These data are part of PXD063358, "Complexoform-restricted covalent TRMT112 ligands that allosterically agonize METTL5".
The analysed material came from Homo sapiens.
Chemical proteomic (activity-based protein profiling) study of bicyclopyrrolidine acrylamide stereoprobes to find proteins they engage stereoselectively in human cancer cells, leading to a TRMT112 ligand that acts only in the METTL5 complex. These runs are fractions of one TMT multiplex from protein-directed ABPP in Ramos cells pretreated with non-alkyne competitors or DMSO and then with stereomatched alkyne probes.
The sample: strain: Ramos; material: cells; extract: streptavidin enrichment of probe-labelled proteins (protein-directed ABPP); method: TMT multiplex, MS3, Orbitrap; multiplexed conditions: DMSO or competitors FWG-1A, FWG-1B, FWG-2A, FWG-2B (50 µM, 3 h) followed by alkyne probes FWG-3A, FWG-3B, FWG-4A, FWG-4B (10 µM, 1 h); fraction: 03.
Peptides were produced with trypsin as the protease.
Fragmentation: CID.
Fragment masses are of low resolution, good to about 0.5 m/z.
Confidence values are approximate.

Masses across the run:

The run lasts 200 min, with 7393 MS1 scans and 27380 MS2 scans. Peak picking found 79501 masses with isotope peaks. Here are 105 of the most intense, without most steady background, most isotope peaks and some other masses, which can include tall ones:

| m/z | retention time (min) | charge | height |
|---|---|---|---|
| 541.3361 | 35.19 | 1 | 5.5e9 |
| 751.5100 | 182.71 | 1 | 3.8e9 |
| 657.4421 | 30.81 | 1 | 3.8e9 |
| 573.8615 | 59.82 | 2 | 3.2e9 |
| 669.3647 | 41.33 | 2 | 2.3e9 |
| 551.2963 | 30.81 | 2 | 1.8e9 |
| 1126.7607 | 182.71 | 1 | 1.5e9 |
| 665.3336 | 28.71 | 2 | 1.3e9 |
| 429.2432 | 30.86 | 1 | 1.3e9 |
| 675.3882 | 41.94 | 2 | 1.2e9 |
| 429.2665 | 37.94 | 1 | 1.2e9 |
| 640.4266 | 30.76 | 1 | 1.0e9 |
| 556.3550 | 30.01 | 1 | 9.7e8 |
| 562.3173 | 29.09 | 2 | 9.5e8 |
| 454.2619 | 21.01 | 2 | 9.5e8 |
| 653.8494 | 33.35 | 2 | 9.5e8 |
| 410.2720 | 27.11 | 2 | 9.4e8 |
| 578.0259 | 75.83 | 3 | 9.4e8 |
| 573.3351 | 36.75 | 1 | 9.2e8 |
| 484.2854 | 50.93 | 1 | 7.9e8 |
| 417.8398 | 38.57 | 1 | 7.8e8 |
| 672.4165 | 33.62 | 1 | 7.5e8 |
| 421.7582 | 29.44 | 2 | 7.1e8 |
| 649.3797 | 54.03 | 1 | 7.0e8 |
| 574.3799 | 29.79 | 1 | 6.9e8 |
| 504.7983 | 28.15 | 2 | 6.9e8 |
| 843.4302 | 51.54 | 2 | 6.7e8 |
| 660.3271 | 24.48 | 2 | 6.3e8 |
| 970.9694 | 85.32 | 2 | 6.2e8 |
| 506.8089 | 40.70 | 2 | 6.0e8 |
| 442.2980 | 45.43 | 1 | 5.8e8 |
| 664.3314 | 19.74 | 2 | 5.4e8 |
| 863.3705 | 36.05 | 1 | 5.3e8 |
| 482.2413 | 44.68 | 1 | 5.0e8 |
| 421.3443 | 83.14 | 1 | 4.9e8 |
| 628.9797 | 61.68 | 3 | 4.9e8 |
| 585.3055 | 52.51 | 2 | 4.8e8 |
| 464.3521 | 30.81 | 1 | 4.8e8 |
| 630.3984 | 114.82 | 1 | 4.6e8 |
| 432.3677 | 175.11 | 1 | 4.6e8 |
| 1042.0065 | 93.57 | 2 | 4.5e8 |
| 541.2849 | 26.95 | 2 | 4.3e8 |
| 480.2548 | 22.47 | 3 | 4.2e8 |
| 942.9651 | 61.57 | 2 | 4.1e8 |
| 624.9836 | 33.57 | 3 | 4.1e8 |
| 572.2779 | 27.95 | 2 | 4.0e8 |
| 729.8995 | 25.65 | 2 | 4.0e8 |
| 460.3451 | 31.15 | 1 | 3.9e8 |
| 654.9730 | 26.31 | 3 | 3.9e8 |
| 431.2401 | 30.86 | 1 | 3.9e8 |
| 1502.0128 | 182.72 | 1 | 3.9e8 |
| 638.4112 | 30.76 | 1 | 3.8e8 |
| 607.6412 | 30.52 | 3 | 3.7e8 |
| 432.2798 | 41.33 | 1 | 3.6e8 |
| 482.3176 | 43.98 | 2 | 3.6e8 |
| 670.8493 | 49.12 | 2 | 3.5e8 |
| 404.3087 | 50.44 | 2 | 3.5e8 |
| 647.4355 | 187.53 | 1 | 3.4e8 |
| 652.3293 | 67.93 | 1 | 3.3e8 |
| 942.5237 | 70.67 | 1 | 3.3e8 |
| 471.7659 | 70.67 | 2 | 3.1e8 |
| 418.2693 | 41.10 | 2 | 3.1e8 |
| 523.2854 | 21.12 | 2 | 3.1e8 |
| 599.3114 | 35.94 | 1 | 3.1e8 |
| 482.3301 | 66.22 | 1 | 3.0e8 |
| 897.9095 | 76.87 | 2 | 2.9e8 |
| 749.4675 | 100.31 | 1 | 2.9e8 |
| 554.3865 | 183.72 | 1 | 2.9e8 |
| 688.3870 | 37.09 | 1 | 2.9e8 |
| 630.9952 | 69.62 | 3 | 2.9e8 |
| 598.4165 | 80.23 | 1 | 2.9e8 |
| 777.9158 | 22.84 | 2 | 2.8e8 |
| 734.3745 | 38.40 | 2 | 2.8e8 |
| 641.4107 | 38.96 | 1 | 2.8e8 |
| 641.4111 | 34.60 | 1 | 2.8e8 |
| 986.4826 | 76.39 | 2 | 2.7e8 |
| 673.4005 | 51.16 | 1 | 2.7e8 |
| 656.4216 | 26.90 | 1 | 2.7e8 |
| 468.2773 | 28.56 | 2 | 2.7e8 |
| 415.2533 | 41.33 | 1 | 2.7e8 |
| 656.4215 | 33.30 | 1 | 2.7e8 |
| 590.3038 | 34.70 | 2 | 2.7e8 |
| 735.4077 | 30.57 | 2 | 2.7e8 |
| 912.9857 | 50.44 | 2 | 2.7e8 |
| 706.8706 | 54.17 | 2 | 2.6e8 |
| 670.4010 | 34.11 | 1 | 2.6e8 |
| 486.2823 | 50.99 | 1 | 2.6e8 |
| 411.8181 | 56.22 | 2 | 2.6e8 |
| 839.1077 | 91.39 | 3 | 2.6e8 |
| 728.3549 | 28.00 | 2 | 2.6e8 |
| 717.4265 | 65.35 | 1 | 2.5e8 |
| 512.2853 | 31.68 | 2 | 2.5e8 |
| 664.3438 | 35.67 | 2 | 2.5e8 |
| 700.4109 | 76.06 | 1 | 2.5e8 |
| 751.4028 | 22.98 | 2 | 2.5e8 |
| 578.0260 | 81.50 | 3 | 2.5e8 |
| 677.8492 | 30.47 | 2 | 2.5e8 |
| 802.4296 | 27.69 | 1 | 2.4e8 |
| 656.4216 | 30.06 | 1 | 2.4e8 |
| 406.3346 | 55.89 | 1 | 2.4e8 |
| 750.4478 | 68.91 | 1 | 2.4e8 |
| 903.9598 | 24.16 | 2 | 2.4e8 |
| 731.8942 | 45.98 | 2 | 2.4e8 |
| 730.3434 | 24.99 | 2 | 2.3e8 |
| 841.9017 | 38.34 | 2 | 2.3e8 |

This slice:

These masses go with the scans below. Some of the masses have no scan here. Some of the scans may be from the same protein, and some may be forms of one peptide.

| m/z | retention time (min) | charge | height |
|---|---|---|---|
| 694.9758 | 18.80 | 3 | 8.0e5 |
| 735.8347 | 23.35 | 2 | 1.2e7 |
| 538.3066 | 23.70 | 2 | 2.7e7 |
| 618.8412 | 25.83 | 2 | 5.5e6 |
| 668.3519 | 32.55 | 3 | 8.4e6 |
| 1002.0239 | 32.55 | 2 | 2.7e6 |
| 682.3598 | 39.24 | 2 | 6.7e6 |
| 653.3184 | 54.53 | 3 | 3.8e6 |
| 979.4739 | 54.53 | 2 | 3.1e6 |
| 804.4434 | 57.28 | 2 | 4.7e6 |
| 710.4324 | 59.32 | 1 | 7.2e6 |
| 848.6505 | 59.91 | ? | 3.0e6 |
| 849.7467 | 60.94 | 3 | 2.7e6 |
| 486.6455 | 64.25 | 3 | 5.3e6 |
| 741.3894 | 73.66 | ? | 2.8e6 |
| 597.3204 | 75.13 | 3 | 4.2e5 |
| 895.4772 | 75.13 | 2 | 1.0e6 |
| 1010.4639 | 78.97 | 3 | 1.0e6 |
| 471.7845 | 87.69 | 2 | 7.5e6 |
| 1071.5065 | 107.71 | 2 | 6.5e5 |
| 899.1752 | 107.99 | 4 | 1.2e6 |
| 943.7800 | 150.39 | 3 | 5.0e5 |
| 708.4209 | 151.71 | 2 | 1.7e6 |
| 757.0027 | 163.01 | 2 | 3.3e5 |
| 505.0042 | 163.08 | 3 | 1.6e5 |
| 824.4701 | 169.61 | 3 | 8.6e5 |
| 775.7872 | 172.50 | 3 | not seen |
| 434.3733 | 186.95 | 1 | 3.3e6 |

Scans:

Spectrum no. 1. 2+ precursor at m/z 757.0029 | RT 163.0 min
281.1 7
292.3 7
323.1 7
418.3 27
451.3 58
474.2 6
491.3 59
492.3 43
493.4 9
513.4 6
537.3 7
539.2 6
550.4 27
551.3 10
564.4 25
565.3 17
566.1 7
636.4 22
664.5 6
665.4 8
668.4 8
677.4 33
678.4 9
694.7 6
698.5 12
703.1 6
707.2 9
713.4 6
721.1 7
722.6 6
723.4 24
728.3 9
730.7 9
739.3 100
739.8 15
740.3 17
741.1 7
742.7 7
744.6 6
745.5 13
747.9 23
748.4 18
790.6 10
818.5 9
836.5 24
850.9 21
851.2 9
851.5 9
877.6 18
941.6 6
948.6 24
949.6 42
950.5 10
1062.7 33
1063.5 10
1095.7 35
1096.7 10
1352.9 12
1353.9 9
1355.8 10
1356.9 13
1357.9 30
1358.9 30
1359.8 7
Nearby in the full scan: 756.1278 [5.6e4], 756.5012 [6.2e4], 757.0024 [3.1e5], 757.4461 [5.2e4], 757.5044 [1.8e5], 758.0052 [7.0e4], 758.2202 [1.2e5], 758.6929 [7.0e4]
Candidates, best first:
1) (tmtpro)-LFASLLIK(tmtpro) (prob. 85%)
2) (tmtpro)-LFASIILK(tmtpro) (prob. 10%)
The sequence fits with Ile and with Leu.
Fragment matches (best match):
  451.3 y1
  564.4 y2
  677.4 y3
  790.6 y4
  877.6 y5
  948.6 y6
  1095.7 y7
  418.3 b1
  636.4 b3
  723.4 b4
  836.5 b5
  949.6 b6
  1062.7 b7
  818.5 b5-H2O
  537.3 a2
  747.9 parent-H2O(2+)
  678.4 y3 M+1
  950.5 b6 M+1
  1063.5 b7 M+1
  1096.7 y7 M+1

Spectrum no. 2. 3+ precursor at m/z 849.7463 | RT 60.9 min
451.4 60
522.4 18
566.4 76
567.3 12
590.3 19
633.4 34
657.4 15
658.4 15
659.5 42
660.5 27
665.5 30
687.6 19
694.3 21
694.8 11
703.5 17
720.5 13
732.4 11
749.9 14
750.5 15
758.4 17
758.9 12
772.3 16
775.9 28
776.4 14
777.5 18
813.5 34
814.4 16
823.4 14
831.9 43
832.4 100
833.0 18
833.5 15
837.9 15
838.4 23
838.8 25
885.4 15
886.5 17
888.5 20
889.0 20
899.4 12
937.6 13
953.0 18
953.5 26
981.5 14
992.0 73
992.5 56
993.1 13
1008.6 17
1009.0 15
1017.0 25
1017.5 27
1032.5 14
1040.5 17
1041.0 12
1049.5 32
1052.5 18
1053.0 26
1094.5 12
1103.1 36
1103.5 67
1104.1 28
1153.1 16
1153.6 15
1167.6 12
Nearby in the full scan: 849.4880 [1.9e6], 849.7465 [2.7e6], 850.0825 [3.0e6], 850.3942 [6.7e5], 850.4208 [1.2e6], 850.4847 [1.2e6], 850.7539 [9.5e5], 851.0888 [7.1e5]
Candidates, best first:
1) DQVTAQEIFQDNHEDGPTAK(tmtpro) (prob. 99%)
Fragment matches:
  451.4 y1
  522.4 y2
  720.5 y4
  777.5 y5
  694.3 y10(2+)
  758.4 y11(2+)
  831.9 y12(2+)
  888.5 y13(2+)
  953.0 y14(2+)
  1017.0 y15(2+)
  1052.5 y16(2+)
  1103.1 y17(2+)
  772.3 b7
  885.4 b8
  1032.5 b9

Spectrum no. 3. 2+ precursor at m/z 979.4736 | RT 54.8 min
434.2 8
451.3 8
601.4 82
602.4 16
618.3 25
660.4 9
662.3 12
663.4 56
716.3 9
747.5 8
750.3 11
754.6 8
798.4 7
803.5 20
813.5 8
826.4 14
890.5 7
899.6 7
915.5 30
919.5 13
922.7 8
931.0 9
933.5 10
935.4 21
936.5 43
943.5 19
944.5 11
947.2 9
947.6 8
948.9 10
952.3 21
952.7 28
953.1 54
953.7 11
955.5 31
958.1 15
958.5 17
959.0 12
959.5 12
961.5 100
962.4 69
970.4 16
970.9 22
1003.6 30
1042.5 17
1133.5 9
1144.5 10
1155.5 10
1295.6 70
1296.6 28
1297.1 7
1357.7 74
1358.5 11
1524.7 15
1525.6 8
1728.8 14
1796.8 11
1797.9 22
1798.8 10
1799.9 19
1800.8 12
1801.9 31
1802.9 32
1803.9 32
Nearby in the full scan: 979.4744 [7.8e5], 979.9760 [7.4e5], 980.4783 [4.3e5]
Candidates, best first:
1) (tmtpro)-ENDYESISDLQQGR (prob. 99%)
Fragment matches:
  601.4 y5
  716.3 y6
  803.5 y7
  1003.6 y9
  1295.6 y11
  1524.7 y13
  434.2 b1
  663.4 b3
  826.4 b4
  955.5 b5
  1042.5 b6
  1155.5 b7
  1357.7 b9
  899.6 y8-NH3
  798.4 a4
  970.4 parent-H2O(2+)
  602.4 y5 M+1
  1296.6 y11 M+1
  1358.5 b9 M+1
  1525.6 y13 M+1

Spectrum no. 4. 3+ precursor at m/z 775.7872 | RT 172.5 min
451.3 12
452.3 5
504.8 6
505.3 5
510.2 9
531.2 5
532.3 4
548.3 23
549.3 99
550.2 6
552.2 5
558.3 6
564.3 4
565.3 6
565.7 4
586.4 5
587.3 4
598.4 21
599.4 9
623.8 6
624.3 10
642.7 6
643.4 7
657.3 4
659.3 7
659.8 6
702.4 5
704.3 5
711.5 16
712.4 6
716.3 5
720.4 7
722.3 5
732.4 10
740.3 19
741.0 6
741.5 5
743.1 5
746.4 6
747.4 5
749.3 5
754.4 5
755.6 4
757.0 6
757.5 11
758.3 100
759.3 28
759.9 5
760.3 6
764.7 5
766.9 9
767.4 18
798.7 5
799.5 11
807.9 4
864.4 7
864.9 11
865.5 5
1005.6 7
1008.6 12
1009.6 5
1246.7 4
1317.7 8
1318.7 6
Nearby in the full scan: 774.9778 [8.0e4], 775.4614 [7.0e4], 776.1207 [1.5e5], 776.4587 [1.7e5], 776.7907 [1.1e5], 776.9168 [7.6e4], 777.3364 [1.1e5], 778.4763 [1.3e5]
Candidates, best first:
1) (tmtpro)-LFQGYSFVAPSILFK(tmtpro) (prob. 90%)
Fragment matches:
  451.3 y1
  598.4 y2
  711.5 y3
  1008.6 y6
  504.8 y6(2+)
  1246.7 b8
  624.3 b8(2+)
  1317.7 b9
  864.9 b13(2+)
  548.3 b2-NH3
  732.4 b4-H2O
  599.4 y2 M+1
  712.4 y3 M+1
  1009.6 y6 M+1
  1318.7 b9 M+1

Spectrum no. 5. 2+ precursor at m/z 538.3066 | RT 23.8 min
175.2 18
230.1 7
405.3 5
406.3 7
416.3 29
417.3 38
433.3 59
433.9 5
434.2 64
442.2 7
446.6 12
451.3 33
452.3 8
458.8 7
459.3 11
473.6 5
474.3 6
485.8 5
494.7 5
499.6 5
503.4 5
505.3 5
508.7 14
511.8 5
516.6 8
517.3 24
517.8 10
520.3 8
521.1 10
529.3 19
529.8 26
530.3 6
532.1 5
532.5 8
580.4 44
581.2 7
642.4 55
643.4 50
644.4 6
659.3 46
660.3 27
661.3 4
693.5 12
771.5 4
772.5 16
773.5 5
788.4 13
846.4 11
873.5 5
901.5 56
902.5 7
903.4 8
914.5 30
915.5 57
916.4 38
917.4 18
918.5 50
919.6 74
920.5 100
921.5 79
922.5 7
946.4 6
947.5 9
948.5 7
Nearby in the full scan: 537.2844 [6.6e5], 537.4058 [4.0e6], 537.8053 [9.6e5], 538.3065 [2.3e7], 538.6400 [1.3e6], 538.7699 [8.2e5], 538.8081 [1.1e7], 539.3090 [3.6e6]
Candidates, best first: unassigned

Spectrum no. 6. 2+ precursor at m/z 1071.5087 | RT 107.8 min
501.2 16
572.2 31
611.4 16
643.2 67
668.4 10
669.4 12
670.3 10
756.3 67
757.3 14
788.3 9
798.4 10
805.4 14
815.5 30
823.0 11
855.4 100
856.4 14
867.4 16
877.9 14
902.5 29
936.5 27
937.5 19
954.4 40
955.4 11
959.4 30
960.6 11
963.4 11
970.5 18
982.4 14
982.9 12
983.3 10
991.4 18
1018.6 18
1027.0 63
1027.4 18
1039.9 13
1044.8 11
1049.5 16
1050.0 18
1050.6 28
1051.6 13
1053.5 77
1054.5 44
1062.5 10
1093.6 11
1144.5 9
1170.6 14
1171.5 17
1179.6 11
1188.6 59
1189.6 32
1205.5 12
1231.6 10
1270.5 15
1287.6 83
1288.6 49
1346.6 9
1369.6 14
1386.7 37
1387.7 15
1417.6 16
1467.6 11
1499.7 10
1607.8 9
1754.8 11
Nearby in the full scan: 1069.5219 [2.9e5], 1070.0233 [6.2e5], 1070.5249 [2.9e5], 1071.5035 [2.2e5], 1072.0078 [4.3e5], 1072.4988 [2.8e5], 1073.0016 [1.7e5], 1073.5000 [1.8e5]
Candidates, best first:
1) DSPLAQLADSC(cam)EGPGLGALDR (prob. 80%)
Fragment matches:
  798.4 y8
  855.4 y9
  1144.5 y11
  1231.6 y12
  1346.6 y13
  1417.6 y14
  1287.6 b12
  1270.5 b12-NH3
  970.5 y19(2+) or a10
  1062.5 parent-H2O(2+)
  856.4 y9 M+1
  1288.6 b12 M+1

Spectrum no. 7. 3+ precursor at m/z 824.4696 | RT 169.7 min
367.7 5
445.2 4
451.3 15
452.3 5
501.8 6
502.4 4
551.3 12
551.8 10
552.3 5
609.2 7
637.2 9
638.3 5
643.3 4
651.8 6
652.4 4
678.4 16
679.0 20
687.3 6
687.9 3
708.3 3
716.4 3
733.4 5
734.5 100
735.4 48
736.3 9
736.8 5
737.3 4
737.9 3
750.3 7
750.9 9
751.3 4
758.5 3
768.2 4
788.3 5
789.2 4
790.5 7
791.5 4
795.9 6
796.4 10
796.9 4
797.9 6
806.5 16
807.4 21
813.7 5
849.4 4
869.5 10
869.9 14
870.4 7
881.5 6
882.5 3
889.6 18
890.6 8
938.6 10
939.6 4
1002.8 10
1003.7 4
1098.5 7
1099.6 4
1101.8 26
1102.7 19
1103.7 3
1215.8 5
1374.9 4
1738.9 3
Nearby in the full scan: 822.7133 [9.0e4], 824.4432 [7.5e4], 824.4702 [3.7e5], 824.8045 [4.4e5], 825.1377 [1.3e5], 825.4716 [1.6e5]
Candidates, best first:
1) (tmtpro)-GLTTLVLVNSAC(cam)GFPWK(tmtpro) (prob. 99%)
Fragment matches:
  451.3 y1
  637.2 y2
  734.5 y3
  367.7 y3(2+)
  881.5 y4
  938.6 y5
  1098.5 y6
  790.5 b5
  889.6 b6
  1101.8 b8
  551.3 b8(2+)
  1215.8 b9
  687.3 b11(2+)
  796.4 b13(2+)
  869.9 b14(2+)
  716.4 y3-H2O
  678.4 b11-H2O(2+)
  758.5 b12-H2O(2+)
  1002.8 b7 or b16-NH3(2+)
  452.3 y1 M+1
  791.5 b5 M+1
  882.5 y4 M+1
  890.6 b6 M+1
  1099.6 y6 M+1
  1102.7 b8 M+1

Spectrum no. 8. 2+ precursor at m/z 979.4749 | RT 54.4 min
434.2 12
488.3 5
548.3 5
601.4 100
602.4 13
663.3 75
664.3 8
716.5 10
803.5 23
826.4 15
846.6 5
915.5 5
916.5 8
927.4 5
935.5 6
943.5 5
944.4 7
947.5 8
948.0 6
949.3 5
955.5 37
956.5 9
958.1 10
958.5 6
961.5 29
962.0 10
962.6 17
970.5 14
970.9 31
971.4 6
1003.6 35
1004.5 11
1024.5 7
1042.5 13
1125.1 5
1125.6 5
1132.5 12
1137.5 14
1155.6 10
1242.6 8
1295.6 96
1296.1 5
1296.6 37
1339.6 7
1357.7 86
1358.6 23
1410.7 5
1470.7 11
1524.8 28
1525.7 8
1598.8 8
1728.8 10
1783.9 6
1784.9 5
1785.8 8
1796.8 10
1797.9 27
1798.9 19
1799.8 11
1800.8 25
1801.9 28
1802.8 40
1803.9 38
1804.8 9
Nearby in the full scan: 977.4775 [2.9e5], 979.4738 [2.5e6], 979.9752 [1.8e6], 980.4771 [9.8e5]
Same precursor as scan 3 and at about the same time. Recurring here: scan 3's b7, b9, y5, y6, y7, y9, y11 and y13.
Candidates, best first:
1) (tmtpro)-ENDYESISDLQQGR (prob. 99%)
Fragment matches:
  488.3 y4
  601.4 y5
  716.5 y6
  803.5 y7
  916.5 y8
  1003.6 y9
  1132.5 y10
  1295.6 y11
  1410.7 y12
  1524.8 y13
  434.2 b1
  548.3 b2
  663.3 b3
  826.4 b4
  955.5 b5
  1042.5 b6
  1155.6 b7
  1242.6 b8
  1357.7 b9
  1470.7 b10
  1598.8 b11
  1783.9 b13
  1024.5 b6-H2O
  1137.5 b7-H2O
  1339.6 b9-H2O
  927.4 a5
  970.5 parent-H2O(2+)
  602.4 y5 M+1
  664.3 b3 M+1
  956.5 b5 M+1
  1004.5 y9 M+1
  1358.6 b9 M+1
  1525.7 y13 M+1
  1784.9 b13 M+1

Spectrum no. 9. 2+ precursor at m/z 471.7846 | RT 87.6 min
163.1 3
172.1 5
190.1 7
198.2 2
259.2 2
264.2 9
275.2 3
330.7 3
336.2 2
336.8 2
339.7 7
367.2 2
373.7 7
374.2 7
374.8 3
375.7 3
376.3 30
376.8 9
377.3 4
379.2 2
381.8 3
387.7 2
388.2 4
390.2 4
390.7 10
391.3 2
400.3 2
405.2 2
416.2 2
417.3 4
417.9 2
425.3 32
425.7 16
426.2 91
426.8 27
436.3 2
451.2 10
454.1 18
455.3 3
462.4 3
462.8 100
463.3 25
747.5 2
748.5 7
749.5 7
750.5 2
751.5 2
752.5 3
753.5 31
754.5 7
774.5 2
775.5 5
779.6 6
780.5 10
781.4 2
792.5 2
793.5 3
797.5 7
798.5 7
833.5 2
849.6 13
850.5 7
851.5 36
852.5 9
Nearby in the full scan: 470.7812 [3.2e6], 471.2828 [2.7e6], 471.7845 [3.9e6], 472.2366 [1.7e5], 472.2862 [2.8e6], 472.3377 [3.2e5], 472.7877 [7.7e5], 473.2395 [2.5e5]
Candidates, best first: none found

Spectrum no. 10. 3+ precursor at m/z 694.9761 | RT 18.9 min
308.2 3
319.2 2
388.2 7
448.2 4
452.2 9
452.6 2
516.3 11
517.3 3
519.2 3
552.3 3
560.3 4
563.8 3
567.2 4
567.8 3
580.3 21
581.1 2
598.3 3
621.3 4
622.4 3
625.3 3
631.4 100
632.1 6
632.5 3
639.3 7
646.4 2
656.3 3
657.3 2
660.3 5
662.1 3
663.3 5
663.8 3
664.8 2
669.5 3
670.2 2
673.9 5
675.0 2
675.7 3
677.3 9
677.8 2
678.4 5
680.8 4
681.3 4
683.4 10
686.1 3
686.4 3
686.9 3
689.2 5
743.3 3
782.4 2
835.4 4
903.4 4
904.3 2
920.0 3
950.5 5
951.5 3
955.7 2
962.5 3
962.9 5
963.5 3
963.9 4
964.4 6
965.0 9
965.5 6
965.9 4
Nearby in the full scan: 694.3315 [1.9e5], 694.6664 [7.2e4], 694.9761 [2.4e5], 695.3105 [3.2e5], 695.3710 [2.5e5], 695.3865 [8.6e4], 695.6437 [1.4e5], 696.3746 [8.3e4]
Candidates, best first:
1) (tmtpro)-C(cam)SSPVDTEC(cam)SHAEGSR (prob. 99%)
Fragment matches:
  319.2 y3
  448.2 y4
  519.2 y5
  656.3 y6
  743.3 y7
  903.4 y8
  452.2 y8(2+)
  567.2 y10(2+)
  552.3 b2
  835.4 b5
  950.5 b6
  621.3 b3-H2O
  904.3 y8 M+1
  951.5 b6 M+1

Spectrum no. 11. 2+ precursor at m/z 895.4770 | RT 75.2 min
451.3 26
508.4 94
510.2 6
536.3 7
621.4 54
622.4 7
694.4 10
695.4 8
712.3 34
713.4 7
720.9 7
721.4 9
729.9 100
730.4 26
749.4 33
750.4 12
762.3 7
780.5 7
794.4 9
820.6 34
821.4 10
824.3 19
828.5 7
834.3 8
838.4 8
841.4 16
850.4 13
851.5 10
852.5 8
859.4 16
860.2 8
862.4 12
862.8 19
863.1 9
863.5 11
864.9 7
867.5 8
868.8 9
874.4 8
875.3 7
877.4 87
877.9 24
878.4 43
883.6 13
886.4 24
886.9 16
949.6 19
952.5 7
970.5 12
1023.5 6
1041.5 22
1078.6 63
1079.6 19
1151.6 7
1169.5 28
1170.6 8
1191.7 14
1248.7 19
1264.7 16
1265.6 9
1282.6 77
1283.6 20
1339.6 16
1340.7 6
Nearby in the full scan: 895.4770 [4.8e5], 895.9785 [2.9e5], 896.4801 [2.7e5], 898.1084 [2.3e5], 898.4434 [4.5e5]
Candidates, best first:
1) DSEPLGIEEAQIGK(tmtpro) (prob. 99%)
Fragment matches:
  451.3 y1
  508.4 y2
  621.4 y3
  749.4 y4
  820.6 y5
  949.6 y6
  1078.6 y7
  1191.7 y8
  1248.7 y9
  729.9 y11(2+)
  794.4 y12(2+)
  712.3 b7
  841.4 b8
  970.5 b9
  1041.5 b10
  1169.5 b11
  1282.6 b12
  1339.6 b13
  720.9 y11-H2O(2+)
  694.4 b7-H2O
  952.5 b9-H2O
  1023.5 b10-H2O
  1151.6 b11-H2O
  1264.7 b12-H2O
  886.4 parent-H2O(2+)
  622.4 y3 M+1
  713.4 b7 M+1
  750.4 y4 M+1
  821.4 y5 M+1
  1079.6 y7 M+1
  1170.6 b11 M+1
  1283.6 b12 M+1
  1340.7 b13 M+1

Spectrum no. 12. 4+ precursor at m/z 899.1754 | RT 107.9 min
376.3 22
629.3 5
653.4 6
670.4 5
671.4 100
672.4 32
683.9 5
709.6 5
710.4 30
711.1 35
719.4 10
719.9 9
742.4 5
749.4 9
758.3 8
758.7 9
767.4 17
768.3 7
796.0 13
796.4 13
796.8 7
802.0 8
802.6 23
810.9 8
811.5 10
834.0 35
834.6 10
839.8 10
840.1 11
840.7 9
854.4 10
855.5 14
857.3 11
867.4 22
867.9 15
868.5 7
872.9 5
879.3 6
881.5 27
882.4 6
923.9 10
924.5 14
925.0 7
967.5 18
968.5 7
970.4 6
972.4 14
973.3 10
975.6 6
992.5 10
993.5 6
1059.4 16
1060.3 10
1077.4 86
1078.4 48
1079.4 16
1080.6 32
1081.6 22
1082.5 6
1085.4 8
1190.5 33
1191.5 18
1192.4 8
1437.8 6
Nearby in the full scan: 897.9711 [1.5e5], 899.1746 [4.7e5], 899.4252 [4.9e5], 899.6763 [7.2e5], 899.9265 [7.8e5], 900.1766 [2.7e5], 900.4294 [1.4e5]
Candidates, best first:
1) (tmtpro)-APPTPPPSTDTAPQPDSSLEILPEEEDEGADS (prob. 60%)
Fragment matches:
  1077.4 y10
  1190.5 y11
  376.3 b1
  671.4 b4
  1437.8 b12
  1059.4 y10-H2O
  653.4 b4-H2O
  672.4 b4 M+1
  1060.3 y10-H2O M+1
  1078.4 y10 M+1
  1191.5 y11 M+1

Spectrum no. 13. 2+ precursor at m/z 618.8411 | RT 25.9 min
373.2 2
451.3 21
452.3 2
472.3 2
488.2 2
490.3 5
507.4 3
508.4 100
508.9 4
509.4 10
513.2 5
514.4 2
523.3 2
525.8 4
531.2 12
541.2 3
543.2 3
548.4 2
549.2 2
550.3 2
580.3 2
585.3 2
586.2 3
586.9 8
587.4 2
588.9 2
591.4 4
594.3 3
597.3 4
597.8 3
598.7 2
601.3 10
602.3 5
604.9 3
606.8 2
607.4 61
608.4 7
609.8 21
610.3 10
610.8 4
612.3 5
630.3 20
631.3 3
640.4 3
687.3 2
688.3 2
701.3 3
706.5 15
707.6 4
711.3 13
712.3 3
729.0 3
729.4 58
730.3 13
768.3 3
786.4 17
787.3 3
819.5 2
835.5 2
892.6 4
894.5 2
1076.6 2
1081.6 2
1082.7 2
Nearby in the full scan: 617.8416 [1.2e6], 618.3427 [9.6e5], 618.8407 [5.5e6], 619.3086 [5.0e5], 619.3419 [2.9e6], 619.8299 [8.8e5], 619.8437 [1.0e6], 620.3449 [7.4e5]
Candidates, best first:
1) DAASGEVVGK(tmtpro) (prob. 99%)
Fragment matches:
  451.3 y1
  508.4 y2
  607.4 y3
  706.5 y4
  835.5 y5
  892.6 y6
  531.2 b6
  630.3 b7
  729.4 b8
  786.4 b9
  513.2 b6-H2O
  612.3 b7-H2O
  711.3 b8-H2O
  768.3 b9-H2O
  609.8 parent-H2O(2+)
  452.3 y1 M+1
  514.4 b6-H2O M+1
  608.4 y3 M+1
  631.3 b7 M+1
  707.6 y4 M+1
  712.3 b8-H2O M+1
  730.3 b8 M+1
  787.3 b9 M+1

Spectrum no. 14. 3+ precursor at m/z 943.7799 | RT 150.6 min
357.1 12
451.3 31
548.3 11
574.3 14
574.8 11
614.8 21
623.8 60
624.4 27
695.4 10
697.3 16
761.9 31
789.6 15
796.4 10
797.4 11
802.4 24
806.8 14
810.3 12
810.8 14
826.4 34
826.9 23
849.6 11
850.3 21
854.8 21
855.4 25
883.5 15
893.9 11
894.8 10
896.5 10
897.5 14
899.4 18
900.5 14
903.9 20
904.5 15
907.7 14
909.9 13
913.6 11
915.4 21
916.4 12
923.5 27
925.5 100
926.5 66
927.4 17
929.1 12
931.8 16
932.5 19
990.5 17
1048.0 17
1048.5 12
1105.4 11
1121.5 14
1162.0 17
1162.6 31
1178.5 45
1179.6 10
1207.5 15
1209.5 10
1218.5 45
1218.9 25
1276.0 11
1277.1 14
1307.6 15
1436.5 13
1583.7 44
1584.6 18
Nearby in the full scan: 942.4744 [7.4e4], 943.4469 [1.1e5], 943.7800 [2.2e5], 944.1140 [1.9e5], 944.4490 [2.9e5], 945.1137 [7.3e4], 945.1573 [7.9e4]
Candidates, best first:
1) DK(tmtpro)PSGDTAAVFEEGGDVDDLLDM(ox)I (prob. 95%)
Fragment matches:
  850.3 y7
  1121.5 y10
  1178.5 y11
  1307.6 y12
  1436.5 y13
  1583.7 y14
  548.3 b2
  789.6 b5
  904.5 b6
  574.3 b9(2+)
  623.8 b10(2+)
  697.3 b11(2+)
  761.9 b12(2+)
  826.4 b13(2+)
  855.4 b14(2+)
  883.5 b15(2+)
  990.5 b17(2+)
  1048.0 b18(2+)
  1105.4 b19(2+)
  1162.0 b20(2+)
  1218.5 b21(2+)
  1276.0 b22(2+)
  1179.6 y11 M+1
  1584.6 y14 M+1

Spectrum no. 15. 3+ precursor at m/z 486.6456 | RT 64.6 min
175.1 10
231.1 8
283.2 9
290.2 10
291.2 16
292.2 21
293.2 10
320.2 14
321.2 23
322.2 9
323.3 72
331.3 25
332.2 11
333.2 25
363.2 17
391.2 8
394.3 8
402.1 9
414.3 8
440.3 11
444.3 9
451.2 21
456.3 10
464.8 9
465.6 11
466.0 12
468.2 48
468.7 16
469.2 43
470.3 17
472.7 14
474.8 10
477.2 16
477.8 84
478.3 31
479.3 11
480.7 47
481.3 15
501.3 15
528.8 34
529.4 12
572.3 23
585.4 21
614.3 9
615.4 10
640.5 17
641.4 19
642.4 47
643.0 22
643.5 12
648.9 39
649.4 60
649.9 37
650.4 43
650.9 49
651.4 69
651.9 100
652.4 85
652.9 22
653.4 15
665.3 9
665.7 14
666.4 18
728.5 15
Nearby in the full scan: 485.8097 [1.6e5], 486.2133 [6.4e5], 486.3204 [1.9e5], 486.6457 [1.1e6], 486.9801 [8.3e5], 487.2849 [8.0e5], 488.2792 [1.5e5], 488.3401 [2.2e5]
Candidates, best first:
1) (tmtpro)-RIGVGVAVLNR (prob. 90%)
Fragment matches:
  175.1 y1
  402.1 y3
  501.3 y4
  572.3 y5
  728.5 y7
  414.3 y8(2+)
  231.1 b1(2+)
  394.3 b5(2+)
  528.8 b8(2+)
  585.4 b9(2+)
  642.4 b10(2+)
  614.3 b3-NH3
  480.7 parent-H2O(3+)

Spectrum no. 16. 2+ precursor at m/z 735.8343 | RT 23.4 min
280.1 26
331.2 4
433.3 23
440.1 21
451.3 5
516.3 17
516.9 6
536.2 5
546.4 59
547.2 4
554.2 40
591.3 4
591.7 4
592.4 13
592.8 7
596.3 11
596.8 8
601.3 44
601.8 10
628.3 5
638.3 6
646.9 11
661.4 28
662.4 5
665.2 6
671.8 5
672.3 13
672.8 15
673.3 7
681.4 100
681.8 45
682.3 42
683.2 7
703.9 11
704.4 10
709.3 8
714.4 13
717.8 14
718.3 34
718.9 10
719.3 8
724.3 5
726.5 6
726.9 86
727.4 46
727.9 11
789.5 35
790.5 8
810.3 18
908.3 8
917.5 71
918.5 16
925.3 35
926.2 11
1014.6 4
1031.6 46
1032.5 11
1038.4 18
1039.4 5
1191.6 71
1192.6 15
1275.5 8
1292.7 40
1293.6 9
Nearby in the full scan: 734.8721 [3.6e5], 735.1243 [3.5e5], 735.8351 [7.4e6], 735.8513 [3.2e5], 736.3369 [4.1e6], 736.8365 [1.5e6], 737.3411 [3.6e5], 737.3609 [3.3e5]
Candidates, best first:
1) (tmtpro)-QIDQQNC(cam)TC(cam) (prob. 99%)
Fragment matches:
  280.1 y2
  440.1 y3
  554.2 y4
  682.3 y5
  810.3 y6
  925.3 y7
  1038.4 y8
  433.3 b1
  546.4 b2
  661.4 b3
  789.5 b4
  917.5 b5
  1031.6 b6
  1191.6 b7
  1292.7 b8
  536.2 y4-H2O
  665.2 y5-NH3
  908.3 y7-NH3
  1014.6 b6-NH3
  726.9 parent-H2O(2+)
  662.4 b3 M+1
  683.2 y5 M+1
  790.5 b4 M+1
  918.5 b5 M+1
  926.2 y7 M+1
  1032.5 b6 M+1
  1039.4 y8 M+1
  1192.6 b7 M+1
  1293.6 b8 M+1

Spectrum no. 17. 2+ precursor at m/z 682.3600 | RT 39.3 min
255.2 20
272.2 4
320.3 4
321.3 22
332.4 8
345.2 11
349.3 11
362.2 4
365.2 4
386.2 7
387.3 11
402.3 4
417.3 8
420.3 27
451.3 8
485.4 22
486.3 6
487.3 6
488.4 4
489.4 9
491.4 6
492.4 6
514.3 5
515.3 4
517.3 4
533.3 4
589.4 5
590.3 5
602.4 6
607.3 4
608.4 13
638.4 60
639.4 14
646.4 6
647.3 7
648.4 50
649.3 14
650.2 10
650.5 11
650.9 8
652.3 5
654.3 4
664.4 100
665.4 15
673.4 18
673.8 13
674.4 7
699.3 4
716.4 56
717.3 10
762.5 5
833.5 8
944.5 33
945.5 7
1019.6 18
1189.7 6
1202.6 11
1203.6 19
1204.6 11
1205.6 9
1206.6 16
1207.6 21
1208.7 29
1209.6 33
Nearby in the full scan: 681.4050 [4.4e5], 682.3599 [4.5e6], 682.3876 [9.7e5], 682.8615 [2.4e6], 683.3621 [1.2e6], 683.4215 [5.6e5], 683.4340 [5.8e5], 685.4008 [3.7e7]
Candidates, best first:
1) (tmtpro)-DLDNAGELGR (prob. 99%)
Fragment matches:
  345.2 y3
  602.4 y6
  716.4 y7
  944.5 y9
  420.3 b1
  533.3 b2
  648.4 b3
  762.5 b4
  833.5 b5
  1019.6 b7
  1189.7 b9
  514.3 y5-NH3
  699.3 y7-NH3
  673.4 parent-H2O(2+)
  649.3 b3 M+1
  717.3 y7 M+1
  945.5 y9 M+1

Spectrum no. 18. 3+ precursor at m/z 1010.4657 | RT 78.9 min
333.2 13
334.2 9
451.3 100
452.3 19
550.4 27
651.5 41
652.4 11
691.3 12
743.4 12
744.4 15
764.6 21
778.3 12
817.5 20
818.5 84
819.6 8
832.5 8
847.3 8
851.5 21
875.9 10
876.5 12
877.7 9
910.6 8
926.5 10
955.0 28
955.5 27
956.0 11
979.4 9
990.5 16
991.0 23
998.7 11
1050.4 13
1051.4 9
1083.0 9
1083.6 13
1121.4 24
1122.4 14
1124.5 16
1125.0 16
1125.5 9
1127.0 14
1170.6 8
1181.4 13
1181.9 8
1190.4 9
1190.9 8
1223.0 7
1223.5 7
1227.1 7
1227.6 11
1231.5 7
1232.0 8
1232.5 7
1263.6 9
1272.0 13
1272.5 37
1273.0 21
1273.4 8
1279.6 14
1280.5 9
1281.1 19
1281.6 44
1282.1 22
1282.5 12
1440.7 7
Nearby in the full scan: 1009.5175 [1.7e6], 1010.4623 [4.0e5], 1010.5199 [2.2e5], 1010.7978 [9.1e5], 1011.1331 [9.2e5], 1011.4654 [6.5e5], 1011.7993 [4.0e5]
Candidates, best first:
1) (ac)-M(ox)EEEGGSSGGAAGTSADGGDGGEQLLTVK(tmtpro) (prob. 99%)
Fragment matches:
  451.3 y1
  550.4 y2
  651.5 y3
  764.6 y4
  832.5 y14(2+)
  876.5 y15(2+)
  926.5 y16(2+)
  955.0 y17(2+)
  990.5 y18(2+)
  1083.6 y21(2+)
  1227.1 y25(2+)
  691.3 b6
  778.3 b7
  979.4 b10
  1050.4 b11
  1121.4 b12
  1279.6 b14
  847.3 b8-H2O
  1124.5 b25-H2O(2+)
  1231.5 b27-H2O(2+)
  1281.1 b28-H2O(2+)
  452.3 y1 M+1
  652.4 y3 M+1
  1051.4 b11 M+1
  1122.4 b12 M+1
  1280.5 b14 M+1

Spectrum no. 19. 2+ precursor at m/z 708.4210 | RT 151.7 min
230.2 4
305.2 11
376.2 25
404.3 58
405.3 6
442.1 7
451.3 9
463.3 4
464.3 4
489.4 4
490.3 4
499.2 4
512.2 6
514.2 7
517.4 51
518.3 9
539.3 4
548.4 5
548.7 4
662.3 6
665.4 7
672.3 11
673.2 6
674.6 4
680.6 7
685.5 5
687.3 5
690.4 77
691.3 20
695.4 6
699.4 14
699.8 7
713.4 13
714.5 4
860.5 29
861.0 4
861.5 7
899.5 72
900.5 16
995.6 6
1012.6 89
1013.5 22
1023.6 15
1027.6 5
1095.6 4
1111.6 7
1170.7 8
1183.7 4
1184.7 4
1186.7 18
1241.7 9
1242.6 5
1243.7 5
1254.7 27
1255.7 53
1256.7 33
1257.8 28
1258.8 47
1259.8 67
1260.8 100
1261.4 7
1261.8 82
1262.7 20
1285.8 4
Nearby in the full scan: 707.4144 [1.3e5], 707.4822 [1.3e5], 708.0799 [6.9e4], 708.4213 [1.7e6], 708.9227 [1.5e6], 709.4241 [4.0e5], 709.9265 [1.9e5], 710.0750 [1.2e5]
Candidates, best first:
1) (tmtpro)-VLPVFYFAR (prob. 99%)
Fragment matches:
  899.5 y7
  1012.6 y8
  404.3 b1
  517.4 b2
  713.4 b4
  860.5 b5
  1023.6 b6
  1170.7 b7
  1241.7 b8
  539.3 y4-NH3
  489.4 a2
  685.5 a4
  376.2 y3-NH3 or a1
  699.4 parent-H2O(2+)
  405.3 b1 M+1
  518.3 b2 M+1
  714.5 b4 M+1
  900.5 y7 M+1
  1013.5 y8 M+1
  1242.6 b8 M+1

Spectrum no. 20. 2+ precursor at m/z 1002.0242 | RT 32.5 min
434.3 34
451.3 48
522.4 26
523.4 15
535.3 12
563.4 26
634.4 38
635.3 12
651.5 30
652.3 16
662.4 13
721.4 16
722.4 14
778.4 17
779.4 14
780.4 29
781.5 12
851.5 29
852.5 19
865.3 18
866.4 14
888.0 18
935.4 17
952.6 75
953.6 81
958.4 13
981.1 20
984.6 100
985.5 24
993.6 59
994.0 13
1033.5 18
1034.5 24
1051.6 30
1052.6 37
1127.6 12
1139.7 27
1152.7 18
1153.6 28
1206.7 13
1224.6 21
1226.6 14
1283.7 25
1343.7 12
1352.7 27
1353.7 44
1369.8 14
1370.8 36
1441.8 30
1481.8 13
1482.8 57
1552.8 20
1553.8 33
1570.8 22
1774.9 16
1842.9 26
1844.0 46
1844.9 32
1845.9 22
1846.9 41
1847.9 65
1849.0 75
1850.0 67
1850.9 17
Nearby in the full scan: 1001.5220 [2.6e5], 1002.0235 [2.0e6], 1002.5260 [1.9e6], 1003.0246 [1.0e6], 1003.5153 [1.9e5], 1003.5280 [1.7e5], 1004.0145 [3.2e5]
Candidates, best first:
1) (tmtpro)-EEASGSSVTAEEAK(tmtpro) (prob. 99%)
Fragment matches:
  451.3 y1
  522.4 y2
  651.5 y3
  780.4 y4
  851.5 y5
  952.6 y6
  1051.6 y7
  1369.8 y11
  434.3 b1
  563.4 b2
  634.4 b3
  721.4 b4
  778.4 b5
  865.3 b6
  1152.7 b9
  1352.7 b11
  1481.8 b12
  1552.8 b13
  1033.5 b8-H2O
  535.3 a2
  1034.5 y7-NH3 or b8-NH3
  635.3 b3 M+1
  652.3 y3 M+1
  781.5 y4 M+1
  852.5 y5 M+1

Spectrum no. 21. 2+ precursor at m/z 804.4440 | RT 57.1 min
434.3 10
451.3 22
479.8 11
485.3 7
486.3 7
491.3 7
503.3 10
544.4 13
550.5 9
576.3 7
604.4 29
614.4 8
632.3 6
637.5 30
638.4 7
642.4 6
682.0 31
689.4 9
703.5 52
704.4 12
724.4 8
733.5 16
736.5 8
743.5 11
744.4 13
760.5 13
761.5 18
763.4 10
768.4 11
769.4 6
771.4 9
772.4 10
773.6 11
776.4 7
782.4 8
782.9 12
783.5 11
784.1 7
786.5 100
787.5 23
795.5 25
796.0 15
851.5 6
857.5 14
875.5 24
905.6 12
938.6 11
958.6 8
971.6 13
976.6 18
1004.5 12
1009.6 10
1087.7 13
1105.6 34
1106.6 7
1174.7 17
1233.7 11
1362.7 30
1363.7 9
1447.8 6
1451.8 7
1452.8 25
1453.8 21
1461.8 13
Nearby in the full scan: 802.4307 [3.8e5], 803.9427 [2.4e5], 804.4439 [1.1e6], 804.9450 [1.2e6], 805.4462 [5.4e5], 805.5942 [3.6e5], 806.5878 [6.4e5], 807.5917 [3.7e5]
Candidates, best first:
1) LDELQASDVSVK(tmtpro) (prob. 99%)
Fragment matches:
  451.3 y1
  550.5 y2
  637.5 y3
  736.5 y4
  851.5 y5
  938.6 y6
  1009.6 y7
  971.6 b9
  434.3 y1-NH3
  1233.7 y9-NH3
  1362.7 y10-NH3
  642.4 a6
  795.5 parent-H2O(2+)
  638.4 y3 M+1
  1363.7 y10-NH3 M+1

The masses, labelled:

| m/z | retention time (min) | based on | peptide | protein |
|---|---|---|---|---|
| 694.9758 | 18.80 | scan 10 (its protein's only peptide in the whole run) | (tmtpro)-C(cam)SSPVDTEC(cam)SHAEGSR | PPP6R2 (rests on one peptide) |
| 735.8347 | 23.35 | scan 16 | (tmtpro)-QIDQQNC(cam)TC(cam) | KEAP1 |
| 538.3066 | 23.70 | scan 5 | no label | - |
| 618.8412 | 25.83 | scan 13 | DAASGEVVGK(tmtpro) | THOP1 |
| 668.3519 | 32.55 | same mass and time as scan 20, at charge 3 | (tmtpro)-EEASGSSVTAEEAK(tmtpro) | XRCC5 |
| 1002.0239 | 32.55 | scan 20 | (tmtpro)-EEASGSSVTAEEAK(tmtpro) | XRCC5 |
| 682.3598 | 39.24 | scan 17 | (tmtpro)-DLDNAGELGR | POLR1A |
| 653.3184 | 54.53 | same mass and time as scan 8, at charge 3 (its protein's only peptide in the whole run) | (tmtpro)-ENDYESISDLQQGR | PAG1 (rests on one peptide) |
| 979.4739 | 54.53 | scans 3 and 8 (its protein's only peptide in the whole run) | (tmtpro)-ENDYESISDLQQGR | PAG1 (rests on one peptide) |
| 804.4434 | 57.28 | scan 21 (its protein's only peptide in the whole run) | LDELQASDVSVK(tmtpro) | TPR (rests on one peptide) |
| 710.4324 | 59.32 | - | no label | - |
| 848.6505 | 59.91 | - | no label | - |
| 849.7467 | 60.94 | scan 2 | DQVTAQEIFQDNHEDGPTAK(tmtpro) | XRCC5 |
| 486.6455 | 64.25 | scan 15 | (tmtpro)-RIGVGVAVLNR | KEAP1 |
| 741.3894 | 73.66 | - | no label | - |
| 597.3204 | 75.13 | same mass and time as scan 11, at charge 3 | DSEPLGIEEAQIGK(tmtpro) | POLR1A |
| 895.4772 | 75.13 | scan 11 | DSEPLGIEEAQIGK(tmtpro) | POLR1A |
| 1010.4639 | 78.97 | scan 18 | (ac)-M(ox)EEEGGSSGGAAGTSADGGDGGEQLLTVK(tmtpro) | RPS6KA5 |
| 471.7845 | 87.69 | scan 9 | no label | - |
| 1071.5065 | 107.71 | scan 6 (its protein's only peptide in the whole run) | DSPLAQLADSC(cam)EGPGLGALDR (uncertain) | WWC3, if the peptide is right (rests on one peptide) |
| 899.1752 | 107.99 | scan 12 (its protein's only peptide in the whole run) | (tmtpro)-APPTPPPSTDTAPQPDSSLEILPEEEDEGADS (uncertain) | TBC1D17, if the peptide is right (rests on one peptide) |
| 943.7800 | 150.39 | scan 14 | DK(tmtpro)PSGDTAAVFEEGGDVDDLLDM(ox)I | XRCC5 |
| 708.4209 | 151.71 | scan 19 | (tmtpro)-VLPVFYFAR | USP19 |
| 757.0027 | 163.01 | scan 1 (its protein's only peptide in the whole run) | (tmtpro)-LFASLLIK(tmtpro) | ARFGEF2 (or a close relative) (rests on one peptide) |
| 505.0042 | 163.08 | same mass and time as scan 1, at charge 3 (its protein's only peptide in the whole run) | (tmtpro)-LFASLLIK(tmtpro) | ARFGEF2 (or a close relative) (rests on one peptide) |
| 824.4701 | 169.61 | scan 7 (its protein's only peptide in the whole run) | (tmtpro)-GLTTLVLVNSAC(cam)GFPWK(tmtpro) | FAM120B (rests on one peptide) |
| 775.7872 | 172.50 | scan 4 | (tmtpro)-LFQGYSFVAPSILFK(tmtpro) | RPS6KA5 |
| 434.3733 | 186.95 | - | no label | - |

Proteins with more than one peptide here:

- Scans 2, 14 and 20: 3 peptides of X-ray repair cross-complementing protein 5 (XRCC5, P13010). These scans cover residues 546-565, 689-702 and 709-732 of its 732 residues.
- Scans 4 and 18: 2 peptides of Ribosomal protein S6 kinase alpha-5 (RPS6KA5, O75582). These scans cover residues 1-29 and 371-385 of its 802 residues.
- Scans 11 and 17: 2 peptides of DNA-directed RNA polymerase I subunit RPA1 (POLR1A, O95602). These scans cover residues 239-252 and 1376-1385 of its 1720 residues.
- Scans 15 and 16: 2 peptides of Kelch-like ECH-associated protein 1 (KEAP1, Q14145). These scans cover residues 460-470 and 616-624 of its 624 residues.